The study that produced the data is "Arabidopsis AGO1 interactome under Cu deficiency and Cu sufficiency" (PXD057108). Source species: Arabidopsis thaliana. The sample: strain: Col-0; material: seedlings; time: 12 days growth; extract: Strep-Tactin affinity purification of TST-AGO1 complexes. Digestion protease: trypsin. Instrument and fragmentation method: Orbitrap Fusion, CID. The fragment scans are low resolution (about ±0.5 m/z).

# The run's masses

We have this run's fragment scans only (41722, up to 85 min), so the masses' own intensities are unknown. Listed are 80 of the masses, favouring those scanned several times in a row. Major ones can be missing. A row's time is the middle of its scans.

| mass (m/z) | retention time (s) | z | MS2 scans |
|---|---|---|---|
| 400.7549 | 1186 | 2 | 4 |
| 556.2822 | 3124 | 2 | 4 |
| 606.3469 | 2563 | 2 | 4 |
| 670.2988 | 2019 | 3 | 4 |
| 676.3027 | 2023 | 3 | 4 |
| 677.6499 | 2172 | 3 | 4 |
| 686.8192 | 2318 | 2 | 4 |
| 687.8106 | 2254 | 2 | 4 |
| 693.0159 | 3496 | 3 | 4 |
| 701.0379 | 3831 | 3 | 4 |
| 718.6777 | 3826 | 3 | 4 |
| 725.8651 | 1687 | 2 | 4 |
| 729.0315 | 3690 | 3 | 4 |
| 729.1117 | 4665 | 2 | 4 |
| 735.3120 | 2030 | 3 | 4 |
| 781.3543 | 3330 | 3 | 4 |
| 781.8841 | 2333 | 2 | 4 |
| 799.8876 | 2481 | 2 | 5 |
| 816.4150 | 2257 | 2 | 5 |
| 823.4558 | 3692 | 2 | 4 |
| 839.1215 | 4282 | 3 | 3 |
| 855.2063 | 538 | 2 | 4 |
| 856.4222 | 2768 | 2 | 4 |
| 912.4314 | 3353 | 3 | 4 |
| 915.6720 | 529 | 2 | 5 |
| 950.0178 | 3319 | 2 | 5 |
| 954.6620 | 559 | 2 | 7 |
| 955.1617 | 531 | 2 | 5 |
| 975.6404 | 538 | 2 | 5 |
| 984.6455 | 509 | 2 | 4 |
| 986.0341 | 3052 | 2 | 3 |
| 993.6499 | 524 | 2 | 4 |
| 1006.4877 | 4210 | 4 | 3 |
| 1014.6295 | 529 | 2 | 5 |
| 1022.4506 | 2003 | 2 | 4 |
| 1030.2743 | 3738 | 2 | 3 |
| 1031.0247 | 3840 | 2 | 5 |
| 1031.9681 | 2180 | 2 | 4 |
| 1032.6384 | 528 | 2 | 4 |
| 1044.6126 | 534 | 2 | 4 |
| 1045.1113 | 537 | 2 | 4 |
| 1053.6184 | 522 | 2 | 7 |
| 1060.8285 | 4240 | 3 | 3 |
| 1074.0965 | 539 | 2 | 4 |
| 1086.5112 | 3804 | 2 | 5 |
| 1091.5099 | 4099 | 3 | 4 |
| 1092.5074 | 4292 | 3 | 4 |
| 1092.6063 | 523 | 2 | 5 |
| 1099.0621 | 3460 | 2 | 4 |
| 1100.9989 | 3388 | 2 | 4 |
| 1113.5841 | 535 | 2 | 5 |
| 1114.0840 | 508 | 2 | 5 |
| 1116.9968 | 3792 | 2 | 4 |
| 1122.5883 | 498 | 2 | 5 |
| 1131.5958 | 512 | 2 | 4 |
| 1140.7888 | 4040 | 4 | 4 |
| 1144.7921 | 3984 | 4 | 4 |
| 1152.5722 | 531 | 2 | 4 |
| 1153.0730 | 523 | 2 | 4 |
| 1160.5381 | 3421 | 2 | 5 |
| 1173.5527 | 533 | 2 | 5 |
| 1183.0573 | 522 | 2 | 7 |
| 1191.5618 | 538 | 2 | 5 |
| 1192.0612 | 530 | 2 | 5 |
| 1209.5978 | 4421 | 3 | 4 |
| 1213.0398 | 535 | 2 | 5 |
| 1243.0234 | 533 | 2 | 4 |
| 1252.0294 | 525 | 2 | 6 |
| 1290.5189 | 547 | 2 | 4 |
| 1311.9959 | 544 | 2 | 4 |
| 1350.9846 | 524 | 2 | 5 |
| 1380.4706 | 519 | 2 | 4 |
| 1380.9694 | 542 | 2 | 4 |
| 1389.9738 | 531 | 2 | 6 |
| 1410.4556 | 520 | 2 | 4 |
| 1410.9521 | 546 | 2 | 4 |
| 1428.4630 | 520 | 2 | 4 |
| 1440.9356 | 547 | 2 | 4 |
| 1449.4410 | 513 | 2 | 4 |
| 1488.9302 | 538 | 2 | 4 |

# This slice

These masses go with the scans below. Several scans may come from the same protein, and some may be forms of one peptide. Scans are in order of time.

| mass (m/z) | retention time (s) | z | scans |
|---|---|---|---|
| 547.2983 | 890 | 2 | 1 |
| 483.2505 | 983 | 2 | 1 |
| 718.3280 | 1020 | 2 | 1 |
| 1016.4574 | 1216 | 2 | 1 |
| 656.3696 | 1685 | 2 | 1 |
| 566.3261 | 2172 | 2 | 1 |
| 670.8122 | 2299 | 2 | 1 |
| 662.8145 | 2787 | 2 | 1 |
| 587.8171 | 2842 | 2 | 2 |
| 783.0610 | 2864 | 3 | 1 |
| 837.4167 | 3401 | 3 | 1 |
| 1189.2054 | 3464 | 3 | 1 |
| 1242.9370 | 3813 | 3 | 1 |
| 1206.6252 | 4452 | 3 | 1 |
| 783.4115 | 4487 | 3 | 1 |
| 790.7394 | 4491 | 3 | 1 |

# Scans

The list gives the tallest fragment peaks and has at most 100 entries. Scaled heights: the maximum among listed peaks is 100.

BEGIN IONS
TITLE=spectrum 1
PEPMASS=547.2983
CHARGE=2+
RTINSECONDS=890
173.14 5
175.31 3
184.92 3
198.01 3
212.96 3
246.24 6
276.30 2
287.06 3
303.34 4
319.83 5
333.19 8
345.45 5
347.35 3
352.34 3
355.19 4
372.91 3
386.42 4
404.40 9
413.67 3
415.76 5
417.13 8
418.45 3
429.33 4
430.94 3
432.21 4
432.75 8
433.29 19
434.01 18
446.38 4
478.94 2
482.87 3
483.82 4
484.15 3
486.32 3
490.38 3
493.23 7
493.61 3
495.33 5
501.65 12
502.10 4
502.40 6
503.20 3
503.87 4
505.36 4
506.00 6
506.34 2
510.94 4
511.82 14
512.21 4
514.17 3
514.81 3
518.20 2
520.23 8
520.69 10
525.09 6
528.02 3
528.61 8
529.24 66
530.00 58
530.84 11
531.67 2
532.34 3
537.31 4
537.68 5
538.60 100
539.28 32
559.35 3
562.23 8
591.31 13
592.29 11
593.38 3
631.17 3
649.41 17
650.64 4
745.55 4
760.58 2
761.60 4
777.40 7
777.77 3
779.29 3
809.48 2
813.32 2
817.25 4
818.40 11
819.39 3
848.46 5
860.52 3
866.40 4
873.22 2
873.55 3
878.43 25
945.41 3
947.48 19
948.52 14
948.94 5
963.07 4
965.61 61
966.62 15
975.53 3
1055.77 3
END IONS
Proposed sequence: KSTQSASASVK
Confidence: near certain, 99%
Source protein: Phospho-2-dehydro-3-deoxyheptonate aldolase 2, chloroplastic (DHS2, Q00218)
Interpreted peaks:
y2: 246.24
y3: 333.19
y4: 404.40
b5: 532.34
precursor-H2O++: 538.60
y7: 649.41
y8: 777.40
b9: 848.46
y9-H2O: 860.52
y9: 878.43
b10: 947.48
y10: 965.61
y10 13C: 966.62

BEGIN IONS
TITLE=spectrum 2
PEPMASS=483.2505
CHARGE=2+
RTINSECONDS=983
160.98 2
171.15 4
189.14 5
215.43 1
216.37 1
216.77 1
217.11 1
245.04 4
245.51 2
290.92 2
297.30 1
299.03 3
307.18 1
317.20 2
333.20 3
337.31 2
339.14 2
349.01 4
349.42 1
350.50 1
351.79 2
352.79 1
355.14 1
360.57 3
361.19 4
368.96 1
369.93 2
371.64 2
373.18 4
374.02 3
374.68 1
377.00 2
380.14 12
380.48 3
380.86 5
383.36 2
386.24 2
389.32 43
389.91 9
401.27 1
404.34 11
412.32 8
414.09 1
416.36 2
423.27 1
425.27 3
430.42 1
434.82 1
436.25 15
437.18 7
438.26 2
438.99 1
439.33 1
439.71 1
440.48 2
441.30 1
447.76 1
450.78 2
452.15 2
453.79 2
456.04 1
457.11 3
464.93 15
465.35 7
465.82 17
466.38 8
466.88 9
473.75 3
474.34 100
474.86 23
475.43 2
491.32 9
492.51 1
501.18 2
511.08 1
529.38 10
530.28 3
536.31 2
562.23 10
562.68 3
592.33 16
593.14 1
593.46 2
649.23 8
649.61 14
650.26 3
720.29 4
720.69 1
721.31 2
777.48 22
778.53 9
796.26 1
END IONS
Against scan 1, this peptide measures about 128.10 Da lighter. The peaks in common include scan 1's y3, y7 and y8. Shifted by that mass: scan 1's b9 to 720.29 (b8 here).
Proposed sequence: STQSASASVK
Confidence: near certain, 99%
Source protein: Phospho-2-dehydro-3-deoxyheptonate aldolase 2, chloroplastic (DHS2, Q00218)
Interpreted peaks:
b2-H2O: 171.15
b2: 189.14
b3-H2O: 299.03
y3: 333.20
y8++: 389.32
y4 or b4: 404.34
b5-H2O: 457.11
precursor-H2O++: 474.34
y5: 491.32
y5 13C: 492.51
b6 or y6: 562.23
y7: 649.61
b8: 720.29
y8: 777.48
y8 13C: 778.53

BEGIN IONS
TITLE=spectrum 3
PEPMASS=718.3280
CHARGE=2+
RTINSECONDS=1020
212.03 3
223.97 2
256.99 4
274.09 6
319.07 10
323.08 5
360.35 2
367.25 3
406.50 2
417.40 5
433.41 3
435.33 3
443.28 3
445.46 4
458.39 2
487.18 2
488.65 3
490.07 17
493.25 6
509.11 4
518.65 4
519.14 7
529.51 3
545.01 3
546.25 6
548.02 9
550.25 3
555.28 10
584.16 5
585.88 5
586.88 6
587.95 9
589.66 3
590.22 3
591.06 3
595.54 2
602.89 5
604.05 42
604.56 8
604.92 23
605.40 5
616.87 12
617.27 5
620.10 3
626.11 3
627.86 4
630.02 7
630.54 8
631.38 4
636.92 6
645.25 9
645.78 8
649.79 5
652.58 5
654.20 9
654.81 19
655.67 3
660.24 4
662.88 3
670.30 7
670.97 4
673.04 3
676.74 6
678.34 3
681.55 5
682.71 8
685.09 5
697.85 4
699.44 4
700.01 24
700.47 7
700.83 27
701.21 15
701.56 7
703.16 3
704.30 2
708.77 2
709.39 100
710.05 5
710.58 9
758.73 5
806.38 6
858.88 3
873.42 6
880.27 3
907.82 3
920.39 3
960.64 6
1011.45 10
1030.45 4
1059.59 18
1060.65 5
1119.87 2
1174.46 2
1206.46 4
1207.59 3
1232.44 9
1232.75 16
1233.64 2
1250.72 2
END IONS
Proposed sequence: GATFGEDKHSSDGK
Confidence: near certain, 99%
Source protein: Oligouridylate-binding protein 1A (UBP1A, Q9SYG4)
Interpreted peaks:
y3: 319.07
y5: 493.25
y11++: 604.05
b12++: 616.87
y6: 630.54
y6 13C: 631.38
b13++ or y12-H2O++: 645.25
b7: 678.34
precursor-H2O++: 709.39
b8: 806.38
y8: 873.42
b10: 1030.45
y10: 1059.59
y10 13C: 1060.65
b12: 1232.75
b12 13C: 1233.64

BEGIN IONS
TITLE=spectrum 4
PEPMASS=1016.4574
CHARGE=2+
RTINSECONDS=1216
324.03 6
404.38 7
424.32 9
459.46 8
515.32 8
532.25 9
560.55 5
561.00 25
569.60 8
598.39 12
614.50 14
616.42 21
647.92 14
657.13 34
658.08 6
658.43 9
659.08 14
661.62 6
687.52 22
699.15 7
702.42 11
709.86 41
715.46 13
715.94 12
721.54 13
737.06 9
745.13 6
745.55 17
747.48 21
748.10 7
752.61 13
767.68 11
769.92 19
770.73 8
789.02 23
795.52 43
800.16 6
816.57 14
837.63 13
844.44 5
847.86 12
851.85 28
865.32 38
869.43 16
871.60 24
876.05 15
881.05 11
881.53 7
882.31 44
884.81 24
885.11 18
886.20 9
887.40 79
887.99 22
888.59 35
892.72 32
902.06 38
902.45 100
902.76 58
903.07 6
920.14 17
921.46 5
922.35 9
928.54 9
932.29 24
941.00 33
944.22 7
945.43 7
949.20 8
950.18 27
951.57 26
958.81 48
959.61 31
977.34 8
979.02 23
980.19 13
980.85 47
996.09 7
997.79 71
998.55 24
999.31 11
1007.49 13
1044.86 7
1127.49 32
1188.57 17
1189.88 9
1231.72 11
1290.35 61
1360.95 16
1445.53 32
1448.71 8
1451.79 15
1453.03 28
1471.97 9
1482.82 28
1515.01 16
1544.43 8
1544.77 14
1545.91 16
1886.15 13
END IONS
Proposed sequence: EAEASPSGDTAEPEEKQEK
Confidence: near certain, 99%
Source protein: Phosphatidate phosphatase PAH2 (PAH2, Q9FMN2)
Interpreted peaks:
y3: 404.38
y4-NH3: 515.32
y4: 532.25
y15++: 816.57
b9: 844.44
y16++: 851.85
y7-H2O: 869.43
y7: 887.40
precursor-H2O++: 1007.49
b12-H2O: 1127.49
y10: 1188.57
y14: 1544.77
y14 13C: 1545.91

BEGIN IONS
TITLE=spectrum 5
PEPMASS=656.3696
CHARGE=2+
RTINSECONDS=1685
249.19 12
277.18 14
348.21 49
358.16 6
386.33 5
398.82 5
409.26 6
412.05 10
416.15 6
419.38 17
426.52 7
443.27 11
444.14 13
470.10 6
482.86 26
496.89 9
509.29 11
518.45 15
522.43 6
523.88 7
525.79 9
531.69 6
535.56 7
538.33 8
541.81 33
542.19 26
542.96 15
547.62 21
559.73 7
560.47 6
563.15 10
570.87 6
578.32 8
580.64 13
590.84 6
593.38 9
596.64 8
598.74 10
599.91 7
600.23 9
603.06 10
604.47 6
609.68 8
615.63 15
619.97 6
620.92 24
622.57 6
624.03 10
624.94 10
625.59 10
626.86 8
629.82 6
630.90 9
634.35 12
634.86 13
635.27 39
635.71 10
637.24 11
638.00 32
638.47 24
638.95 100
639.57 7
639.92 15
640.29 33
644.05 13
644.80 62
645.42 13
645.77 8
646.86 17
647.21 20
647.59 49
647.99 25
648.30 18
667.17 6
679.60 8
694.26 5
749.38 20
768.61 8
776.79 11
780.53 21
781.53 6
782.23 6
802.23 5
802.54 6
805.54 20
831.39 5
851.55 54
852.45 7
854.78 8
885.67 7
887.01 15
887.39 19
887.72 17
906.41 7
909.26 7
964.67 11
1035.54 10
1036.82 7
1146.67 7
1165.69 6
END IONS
Proposed sequence: unknown

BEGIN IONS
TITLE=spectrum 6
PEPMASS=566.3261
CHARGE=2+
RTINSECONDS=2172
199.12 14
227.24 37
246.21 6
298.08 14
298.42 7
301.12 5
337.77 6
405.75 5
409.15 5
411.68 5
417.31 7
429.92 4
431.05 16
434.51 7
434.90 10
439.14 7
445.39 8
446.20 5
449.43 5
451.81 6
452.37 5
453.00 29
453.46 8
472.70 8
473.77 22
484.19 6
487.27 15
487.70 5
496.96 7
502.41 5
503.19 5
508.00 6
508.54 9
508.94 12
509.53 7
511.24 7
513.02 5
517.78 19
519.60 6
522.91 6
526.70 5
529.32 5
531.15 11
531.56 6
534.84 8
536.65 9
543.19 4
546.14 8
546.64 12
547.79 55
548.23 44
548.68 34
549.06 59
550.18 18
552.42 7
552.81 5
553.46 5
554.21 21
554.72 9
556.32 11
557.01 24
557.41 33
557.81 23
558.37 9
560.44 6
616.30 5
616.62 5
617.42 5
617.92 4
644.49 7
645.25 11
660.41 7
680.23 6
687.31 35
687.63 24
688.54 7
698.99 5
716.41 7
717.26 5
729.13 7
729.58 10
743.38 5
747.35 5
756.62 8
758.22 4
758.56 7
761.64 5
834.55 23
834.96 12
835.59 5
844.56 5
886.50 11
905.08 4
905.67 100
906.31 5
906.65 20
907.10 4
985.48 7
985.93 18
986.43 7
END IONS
Proposed sequence: PEAFAELKVK
Confidence: near certain, 99%
Source protein: Chlorophyll a-b binding protein 2, chloroplastic (LHCB1.1, P0CJ48) (or a close relative)
Interpreted peaks:
a2: 199.12
b2: 227.24
y2: 246.21
b3: 298.08
a4: 417.31
b4: 445.39
y8++: 453.46
y4: 487.27
precursor-H2O++: 557.41
y5: 616.62
b6: 645.25
y6: 687.31
b7: 758.56
y7: 834.55
b8: 886.50
y8: 905.67

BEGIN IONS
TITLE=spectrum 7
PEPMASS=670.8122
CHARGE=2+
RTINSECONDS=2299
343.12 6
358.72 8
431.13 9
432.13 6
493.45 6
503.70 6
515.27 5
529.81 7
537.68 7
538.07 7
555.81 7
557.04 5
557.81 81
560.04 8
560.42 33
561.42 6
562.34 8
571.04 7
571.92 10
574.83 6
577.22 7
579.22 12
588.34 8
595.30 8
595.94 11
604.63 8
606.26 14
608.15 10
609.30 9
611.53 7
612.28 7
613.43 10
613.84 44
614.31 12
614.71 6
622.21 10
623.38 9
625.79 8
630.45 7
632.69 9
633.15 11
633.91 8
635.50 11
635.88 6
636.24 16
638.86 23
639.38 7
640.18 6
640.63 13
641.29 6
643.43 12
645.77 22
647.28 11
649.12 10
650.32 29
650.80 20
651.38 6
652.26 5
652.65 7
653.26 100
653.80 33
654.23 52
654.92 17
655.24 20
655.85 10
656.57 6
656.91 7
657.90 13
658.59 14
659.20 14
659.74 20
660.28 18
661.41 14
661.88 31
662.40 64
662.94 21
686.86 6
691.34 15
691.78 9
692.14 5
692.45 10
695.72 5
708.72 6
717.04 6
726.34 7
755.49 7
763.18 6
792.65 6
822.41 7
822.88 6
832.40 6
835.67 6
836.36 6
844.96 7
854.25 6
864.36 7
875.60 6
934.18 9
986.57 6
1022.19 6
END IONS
Proposed sequence: C[+57.0215]ASM[+15.9949]AIMTLNGR
Confidence: very likely, 90%
Source protein: Oligouridylate-binding protein 1A (UBP1A, Q9SYG4)
Interpreted peaks:
y5: 560.42
y5 13C: 561.42
b6: 650.32
precursor-H2O++: 661.88
y6: 691.34
b8-H2O: 864.36
y8: 875.60

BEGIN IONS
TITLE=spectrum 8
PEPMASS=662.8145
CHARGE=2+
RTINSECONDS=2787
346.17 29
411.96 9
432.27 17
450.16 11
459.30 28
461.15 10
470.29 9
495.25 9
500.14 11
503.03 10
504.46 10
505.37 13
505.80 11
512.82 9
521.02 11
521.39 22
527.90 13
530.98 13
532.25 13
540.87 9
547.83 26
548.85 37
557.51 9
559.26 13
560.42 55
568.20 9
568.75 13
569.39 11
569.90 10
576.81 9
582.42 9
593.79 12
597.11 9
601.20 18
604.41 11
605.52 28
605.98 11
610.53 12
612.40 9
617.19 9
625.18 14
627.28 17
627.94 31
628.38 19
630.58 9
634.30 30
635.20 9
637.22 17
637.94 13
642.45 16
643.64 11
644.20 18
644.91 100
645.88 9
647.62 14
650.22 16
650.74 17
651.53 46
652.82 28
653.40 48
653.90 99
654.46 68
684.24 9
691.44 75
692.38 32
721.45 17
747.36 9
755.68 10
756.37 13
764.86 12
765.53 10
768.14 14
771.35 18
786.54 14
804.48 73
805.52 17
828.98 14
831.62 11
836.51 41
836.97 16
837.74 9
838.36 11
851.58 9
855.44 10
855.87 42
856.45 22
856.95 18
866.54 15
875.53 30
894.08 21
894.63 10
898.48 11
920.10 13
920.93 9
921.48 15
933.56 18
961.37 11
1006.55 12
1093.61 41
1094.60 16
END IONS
Compared with scan 7, this peptide measures about 16.00 Da lighter. The peaks in common include that scan's y5, y6 and y8. Moved by the same mass: that scan's b6 to 634.30.
Proposed sequence: C[+57.0215]ASMAIMTLNGR
Confidence: near certain, 99%
Source protein: Oligouridylate-binding protein 1A (UBP1A, Q9SYG4)
Interpreted peaks:
y3: 346.17
b4-H2O: 432.27
b4: 450.16
y4: 459.30
y5: 560.42
b6: 634.30
b6 13C: 635.20
precursor-H2O++: 653.90
y6: 691.44
y6 13C: 692.38
b7-H2O: 747.36
y7: 804.48
y7 13C: 805.52
y8: 875.53
y9: 1006.55
y10: 1093.61
y10 13C: 1094.60

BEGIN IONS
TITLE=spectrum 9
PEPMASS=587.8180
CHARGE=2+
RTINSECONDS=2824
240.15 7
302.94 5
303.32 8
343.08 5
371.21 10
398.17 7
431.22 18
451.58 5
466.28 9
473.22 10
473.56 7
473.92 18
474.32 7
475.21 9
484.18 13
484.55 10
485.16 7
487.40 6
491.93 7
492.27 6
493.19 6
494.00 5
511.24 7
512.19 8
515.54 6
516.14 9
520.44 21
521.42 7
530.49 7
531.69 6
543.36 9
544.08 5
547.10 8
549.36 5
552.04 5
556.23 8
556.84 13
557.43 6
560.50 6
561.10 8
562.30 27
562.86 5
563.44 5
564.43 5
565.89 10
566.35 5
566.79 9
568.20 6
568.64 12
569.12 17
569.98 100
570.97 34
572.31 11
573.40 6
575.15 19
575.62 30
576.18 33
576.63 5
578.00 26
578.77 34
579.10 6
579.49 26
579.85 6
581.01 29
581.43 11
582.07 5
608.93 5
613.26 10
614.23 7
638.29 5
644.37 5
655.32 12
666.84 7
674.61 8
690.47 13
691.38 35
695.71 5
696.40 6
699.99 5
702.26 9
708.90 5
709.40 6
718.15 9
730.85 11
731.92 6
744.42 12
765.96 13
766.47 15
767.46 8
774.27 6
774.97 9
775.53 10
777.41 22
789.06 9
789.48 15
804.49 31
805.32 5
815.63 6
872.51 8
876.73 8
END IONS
Proposed sequence: GSLLLEMQQR
Confidence: near certain, 99%
Source protein: AP-1 complex subunit gamma-1 (GAMMA-ADR, Q84K16)
Interpreted peaks:
b3-H2O: 240.15
y2: 303.32
b4: 371.21
y3: 431.22
b5-H2O: 466.28
y4: 562.30
precursor-H2O++: 578.77
y5: 691.38
b7: 744.42
y6: 804.49
y6 13C: 805.32
b8: 872.51

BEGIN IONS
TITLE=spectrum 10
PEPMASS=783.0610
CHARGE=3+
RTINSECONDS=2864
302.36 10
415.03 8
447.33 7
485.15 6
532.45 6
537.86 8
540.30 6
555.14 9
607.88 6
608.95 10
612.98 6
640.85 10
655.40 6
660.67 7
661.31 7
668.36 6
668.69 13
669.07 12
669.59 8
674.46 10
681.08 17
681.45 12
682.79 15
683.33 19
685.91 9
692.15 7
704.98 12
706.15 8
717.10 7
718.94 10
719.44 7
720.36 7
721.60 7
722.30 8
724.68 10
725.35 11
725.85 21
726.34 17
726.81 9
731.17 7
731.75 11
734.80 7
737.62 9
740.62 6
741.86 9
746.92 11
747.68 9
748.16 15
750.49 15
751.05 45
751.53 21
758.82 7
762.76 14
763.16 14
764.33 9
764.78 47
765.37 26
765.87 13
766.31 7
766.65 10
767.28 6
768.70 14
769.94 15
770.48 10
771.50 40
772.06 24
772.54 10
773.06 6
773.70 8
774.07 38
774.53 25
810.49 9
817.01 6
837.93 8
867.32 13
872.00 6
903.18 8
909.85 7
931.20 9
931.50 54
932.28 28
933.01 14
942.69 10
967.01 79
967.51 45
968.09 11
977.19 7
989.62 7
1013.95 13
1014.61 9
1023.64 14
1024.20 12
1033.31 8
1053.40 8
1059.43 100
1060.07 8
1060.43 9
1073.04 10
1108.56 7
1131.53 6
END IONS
Proposed sequence: TEALAEDAVSGSDLDSKQELLR
Confidence: very likely, 90%
Source protein: Phosphatidate phosphatase PAH2 (PAH2, Q9FMN2)
Interpreted peaks:
y12++: 681.08
y13++: 724.68
y14++: 774.07
y17++: 931.50
y18++: 967.01
y19++: 1023.64
y20++: 1059.43
b12: 1131.53

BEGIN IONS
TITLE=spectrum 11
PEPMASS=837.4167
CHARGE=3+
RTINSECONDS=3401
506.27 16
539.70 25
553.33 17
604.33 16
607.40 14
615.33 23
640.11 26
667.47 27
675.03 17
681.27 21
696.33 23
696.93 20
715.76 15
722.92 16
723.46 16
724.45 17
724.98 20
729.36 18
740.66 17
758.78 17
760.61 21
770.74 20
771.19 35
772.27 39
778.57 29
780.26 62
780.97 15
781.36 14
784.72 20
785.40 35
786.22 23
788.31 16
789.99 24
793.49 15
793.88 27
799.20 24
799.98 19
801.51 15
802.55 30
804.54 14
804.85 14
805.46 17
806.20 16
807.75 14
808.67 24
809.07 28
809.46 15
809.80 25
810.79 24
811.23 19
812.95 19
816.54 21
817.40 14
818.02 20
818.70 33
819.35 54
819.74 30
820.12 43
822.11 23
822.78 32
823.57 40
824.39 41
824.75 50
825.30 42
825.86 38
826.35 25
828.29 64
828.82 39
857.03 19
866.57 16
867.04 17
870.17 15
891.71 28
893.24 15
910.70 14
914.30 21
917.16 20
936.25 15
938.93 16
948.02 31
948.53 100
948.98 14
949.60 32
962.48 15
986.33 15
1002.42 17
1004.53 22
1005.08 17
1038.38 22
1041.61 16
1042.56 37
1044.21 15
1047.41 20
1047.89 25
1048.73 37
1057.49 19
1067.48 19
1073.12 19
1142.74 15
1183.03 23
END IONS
Proposed sequence: GFC[+57.0215]HLYDGQEALAVGMEAAITKK with an M+1 precursor
Confidence: likely, 80%
Could also be: GFC[+57.0215]HLYDGQEAVAIGMEAAITKK with an M+1 precursor - long shot, 15%
Source protein: Pyruvate dehydrogenase E1 component subunit alpha-2, mitochondrial (IAR4, Q8H1Y0), if the peptide is right
Interpreted peaks for the leading candidate:
b5: 615.33
b11++: 640.11
y7: 760.61
b6: 778.57
y16++: 809.07
y17++ or b16-H2O++: 866.57
y8: 891.71
y18++: 948.02
y9: 948.53
y20++: 1073.12

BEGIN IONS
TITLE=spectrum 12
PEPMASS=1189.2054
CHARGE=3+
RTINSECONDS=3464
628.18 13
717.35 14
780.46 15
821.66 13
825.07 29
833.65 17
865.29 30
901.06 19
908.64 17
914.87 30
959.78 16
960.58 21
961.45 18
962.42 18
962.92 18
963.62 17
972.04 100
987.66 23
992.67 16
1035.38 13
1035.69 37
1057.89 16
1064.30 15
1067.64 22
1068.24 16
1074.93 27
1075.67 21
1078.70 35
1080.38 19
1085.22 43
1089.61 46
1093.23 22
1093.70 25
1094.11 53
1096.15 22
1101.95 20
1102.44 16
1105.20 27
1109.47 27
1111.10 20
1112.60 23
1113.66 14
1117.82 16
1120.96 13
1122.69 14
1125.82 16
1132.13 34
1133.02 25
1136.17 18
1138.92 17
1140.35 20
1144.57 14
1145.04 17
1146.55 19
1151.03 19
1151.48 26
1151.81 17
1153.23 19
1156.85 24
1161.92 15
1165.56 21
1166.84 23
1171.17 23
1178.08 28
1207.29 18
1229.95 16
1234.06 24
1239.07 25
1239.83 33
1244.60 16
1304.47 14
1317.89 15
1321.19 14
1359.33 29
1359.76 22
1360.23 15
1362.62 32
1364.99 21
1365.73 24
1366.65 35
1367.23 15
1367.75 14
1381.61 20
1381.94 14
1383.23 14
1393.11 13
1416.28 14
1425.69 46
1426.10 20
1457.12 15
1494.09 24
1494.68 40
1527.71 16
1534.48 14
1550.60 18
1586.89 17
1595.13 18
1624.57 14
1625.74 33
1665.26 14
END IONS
Proposed sequence: AFFDVHDQEGSFPGGVHLEMTGQNVTEC[+57.0215]VGGSR with an M+1 precursor
Confidence: likely, 80%
Could also be: AFFDVHDQEGSFPGGVHLEMTGQ[+0.9840]NVTEC[+57.0215]VGGSR - long shot, 10%
Source protein: Phospho-2-dehydro-3-deoxyheptonate aldolase 2, chloroplastic (DHS2, Q00218)
Interpreted peaks for the leading candidate:
b6: 717.35
y8: 865.29
b17++: 914.87
b8: 960.58
y18++: 987.66
b19++: 1035.69
y10: 1078.70
b9: 1089.61
y21++: 1093.23
b10: 1146.55
y22++: 1166.84
b12-H2O: 1362.62
y26++: 1367.23

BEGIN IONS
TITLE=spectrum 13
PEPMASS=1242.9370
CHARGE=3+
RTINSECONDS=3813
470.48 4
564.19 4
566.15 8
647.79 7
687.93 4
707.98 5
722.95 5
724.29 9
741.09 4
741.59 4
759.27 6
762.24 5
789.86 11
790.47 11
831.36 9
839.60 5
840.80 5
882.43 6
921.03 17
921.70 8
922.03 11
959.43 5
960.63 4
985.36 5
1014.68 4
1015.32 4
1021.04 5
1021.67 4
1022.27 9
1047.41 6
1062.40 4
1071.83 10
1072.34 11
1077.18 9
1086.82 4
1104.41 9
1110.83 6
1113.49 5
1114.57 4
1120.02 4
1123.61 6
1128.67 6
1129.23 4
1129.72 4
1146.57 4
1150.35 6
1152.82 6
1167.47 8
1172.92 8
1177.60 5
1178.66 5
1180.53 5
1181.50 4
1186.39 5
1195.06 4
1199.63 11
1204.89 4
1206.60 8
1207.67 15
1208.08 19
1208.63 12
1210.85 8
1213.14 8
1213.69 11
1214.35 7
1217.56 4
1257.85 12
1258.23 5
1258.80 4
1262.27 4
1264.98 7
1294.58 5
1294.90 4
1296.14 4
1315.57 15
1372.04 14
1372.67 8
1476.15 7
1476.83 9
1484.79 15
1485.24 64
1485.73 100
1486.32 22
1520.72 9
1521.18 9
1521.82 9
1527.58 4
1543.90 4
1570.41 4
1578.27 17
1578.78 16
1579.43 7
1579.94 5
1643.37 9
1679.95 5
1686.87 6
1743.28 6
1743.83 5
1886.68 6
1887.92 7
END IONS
Proposed sequence: ELSNEDAPENNPQFTTVYVGNLSPEVTQLDLHR
Confidence: near certain, 99%
Source protein: Oligouridylate-binding protein 1A (UBP1A, Q9SYG4)
Interpreted peaks:
b7: 759.27
y14++: 789.86
y7: 882.43
y16++: 921.03
b9: 985.36
y18++: 1021.04
y19++: 1071.83
y9: 1110.83
y10: 1207.67
b11: 1213.69
y22++: 1257.85
y11: 1294.90
y24++: 1372.04
y26++: 1485.24
y27++: 1520.72
y28++: 1578.27
y14: 1578.78
b15: 1686.87

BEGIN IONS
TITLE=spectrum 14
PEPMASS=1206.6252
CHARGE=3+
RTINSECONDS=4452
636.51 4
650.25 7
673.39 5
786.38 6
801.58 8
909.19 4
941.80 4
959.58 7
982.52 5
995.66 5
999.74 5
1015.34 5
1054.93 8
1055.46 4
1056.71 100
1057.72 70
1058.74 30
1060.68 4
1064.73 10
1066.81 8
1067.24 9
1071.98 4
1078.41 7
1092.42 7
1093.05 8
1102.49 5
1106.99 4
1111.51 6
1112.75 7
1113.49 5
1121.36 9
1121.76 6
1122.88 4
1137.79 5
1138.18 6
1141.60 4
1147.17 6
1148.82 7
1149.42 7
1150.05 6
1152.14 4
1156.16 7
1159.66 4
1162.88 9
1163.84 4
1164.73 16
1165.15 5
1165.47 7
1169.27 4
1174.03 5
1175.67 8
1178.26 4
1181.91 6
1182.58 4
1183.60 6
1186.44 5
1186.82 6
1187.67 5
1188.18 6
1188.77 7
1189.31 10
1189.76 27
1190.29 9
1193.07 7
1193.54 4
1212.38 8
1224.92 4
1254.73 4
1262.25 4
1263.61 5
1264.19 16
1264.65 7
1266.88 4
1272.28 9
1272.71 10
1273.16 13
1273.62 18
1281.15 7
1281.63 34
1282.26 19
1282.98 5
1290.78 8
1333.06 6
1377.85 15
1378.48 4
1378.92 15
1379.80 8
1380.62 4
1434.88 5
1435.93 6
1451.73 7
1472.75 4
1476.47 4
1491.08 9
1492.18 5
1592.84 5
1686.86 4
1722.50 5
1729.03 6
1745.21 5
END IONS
Proposed sequence: ALQLPDYPDQKDVDSVLQTLSSFPPIVFAGEAR with an M+1 precursor
Confidence: long shot, 30%
Could also be: ALQLPDYPDQKDVDSVLQ[+0.9840]TLSSFPPIVFAGEAR - long shot, 30%; ALQLPDYPDQ[+0.9840]KDVDSVLQTLSSFPPIVFAGEAR - long shot, 5%
Source protein: Phospho-2-dehydro-3-deoxyheptonate aldolase 2, chloroplastic (DHS2, Q00218), if the peptide is right
Interpreted peaks for the leading candidate:
b7: 801.58
y9: 959.58
y10: 1056.71
y10 13C: 1057.72
b10: 1141.60
b23-H2O++: 1272.28
y12-NH3: 1273.62
b23++: 1281.63
y12: 1290.78
y13: 1377.85

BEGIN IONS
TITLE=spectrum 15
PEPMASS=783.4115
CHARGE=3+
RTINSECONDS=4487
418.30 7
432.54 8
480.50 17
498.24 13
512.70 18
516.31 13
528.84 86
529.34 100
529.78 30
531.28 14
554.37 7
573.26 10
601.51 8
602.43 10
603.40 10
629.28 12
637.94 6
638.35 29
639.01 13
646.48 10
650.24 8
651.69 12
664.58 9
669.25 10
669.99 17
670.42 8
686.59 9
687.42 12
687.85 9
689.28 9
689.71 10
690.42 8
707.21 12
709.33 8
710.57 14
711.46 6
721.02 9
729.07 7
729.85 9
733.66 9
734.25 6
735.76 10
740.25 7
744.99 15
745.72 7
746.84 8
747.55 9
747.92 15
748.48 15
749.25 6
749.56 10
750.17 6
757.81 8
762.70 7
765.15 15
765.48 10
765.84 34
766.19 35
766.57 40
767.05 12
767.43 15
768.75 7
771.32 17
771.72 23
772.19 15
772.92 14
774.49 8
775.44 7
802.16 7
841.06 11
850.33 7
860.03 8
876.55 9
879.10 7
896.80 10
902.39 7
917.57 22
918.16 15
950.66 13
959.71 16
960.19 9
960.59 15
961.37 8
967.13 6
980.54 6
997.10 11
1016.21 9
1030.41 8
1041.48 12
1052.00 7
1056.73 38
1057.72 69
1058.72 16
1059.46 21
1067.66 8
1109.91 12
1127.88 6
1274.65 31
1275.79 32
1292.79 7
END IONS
Proposed sequence: DVDSVLQTLSSFPPIVFAGEAR
Confidence: near certain, 99%
Source protein: Phospho-2-dehydro-3-deoxyheptonate aldolase 2, chloroplastic (DHS2, Q00218)
Interpreted peaks:
b5: 516.31
y10++: 528.84
y11++: 602.43
y13++: 689.71
b16++: 850.33
y9: 959.71
y10: 1056.73
y20++: 1067.66
b12: 1292.79

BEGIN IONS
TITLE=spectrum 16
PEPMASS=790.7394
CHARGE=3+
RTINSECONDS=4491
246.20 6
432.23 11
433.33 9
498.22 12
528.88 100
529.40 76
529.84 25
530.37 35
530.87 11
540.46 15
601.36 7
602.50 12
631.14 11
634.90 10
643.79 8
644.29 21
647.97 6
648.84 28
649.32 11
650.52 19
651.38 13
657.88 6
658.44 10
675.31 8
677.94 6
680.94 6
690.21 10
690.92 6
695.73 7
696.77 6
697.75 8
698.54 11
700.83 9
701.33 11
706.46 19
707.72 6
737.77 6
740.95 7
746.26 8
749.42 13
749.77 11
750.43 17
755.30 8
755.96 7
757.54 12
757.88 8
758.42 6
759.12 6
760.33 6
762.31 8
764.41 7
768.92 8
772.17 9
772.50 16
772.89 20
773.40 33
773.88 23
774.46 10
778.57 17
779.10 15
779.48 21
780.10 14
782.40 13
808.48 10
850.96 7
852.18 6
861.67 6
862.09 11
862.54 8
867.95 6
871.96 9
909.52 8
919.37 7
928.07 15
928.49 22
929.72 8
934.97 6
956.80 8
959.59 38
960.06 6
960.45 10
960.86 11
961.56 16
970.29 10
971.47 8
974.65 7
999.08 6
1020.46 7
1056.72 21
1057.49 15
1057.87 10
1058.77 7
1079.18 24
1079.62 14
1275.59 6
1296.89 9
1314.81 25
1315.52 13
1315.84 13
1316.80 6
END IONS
Relative to scan 15, this peptide measures about 21.98 Da heavier. Recurring here: that scan's y9, y10, y10++ and y11++. Shifted by that mass: that scan's b12 to 1314.81.
Proposed sequence: DVDSVLQTLSSFPPIVFAGEAR plus a sodium ion in place of a proton (+21.982 Da), site not determined
Confidence: very likely, 90%
Source protein: Phospho-2-dehydro-3-deoxyheptonate aldolase 2, chloroplastic (DHS2, Q00218)
Interpreted peaks:
y2: 246.20
y4: 432.23
y10++: 528.88
y11++: 602.50
y6: 650.52
b12++: 657.88
b13++: 706.46
y7: 749.42
b14++: 755.30
b7: 779.48
y8 or b8-H2O: 862.54
y9: 959.59
b18++: 970.29
y10: 1056.72
b12: 1314.81

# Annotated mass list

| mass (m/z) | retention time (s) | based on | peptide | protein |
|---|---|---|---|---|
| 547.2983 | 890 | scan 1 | KSTQSASASVK | DHS2 |
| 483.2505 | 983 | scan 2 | STQSASASVK | DHS2 |
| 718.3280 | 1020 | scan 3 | GATFGEDKHSSDGK | UBP1A |
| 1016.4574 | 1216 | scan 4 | EAEASPSGDTAEPEEKQEK | PAH2 |
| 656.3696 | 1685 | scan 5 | unlabelled | - |
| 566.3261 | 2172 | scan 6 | PEAFAELKVK | LHCB1.1 (or a close relative) |
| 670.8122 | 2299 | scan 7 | C[+57.0215]ASM[+15.9949]AIMTLNGR | UBP1A |
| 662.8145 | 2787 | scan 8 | C[+57.0215]ASMAIMTLNGR | UBP1A |
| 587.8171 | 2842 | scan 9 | GSLLLEMQQR | GAMMA-ADR |
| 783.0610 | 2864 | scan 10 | TEALAEDAVSGSDLDSKQELLR | PAH2 |
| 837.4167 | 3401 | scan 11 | GFC[+57.0215]HLYDGQEALAVGMEAAITKK with an M+1 precursor (uncertain) | IAR4, if the peptide is right |
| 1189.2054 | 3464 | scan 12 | AFFDVHDQEGSFPGGVHLEMTGQNVTEC[+57.0215]VGGSR with an M+1 precursor (uncertain) | DHS2 |
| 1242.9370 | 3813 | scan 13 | ELSNEDAPENNPQFTTVYVGNLSPEVTQLDLHR | UBP1A |
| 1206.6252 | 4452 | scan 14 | ALQLPDYPDQKDVDSVLQTLSSFPPIVFAGEAR with an M+1 precursor (only a guess) | DHS2, if the peptide is right |
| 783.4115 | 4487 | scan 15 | DVDSVLQTLSSFPPIVFAGEAR | DHS2 |
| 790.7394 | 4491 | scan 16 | DVDSVLQTLSSFPPIVFAGEAR, carrying a sodium ion in place of a proton (+21.982 Da) at an undetermined site | DHS2 |

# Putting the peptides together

- Scans 1, 2, 12, 15 and 16: 4 peptides of Phospho-2-dehydro-3-deoxyheptonate aldolase 2, chloroplastic (DHS2, Q00218). These scans cover residues 41-51, 73-94 and 424-456 of its 507 residues. Scan 14 may belong here too.
- Scans 3, 7, 8 and 13: 3 peptides of Oligouridylate-binding protein 1A (UBP1A, Q9SYG4). These scans cover residues 112-123, 227-240 and 255-287 of its 426 residues.
- Scans 4 and 10: 2 peptides of Phosphatidate phosphatase PAH2 (PAH2, Q9FMN2). These scans cover residues 304-325 and 653-671 of its 930 residues.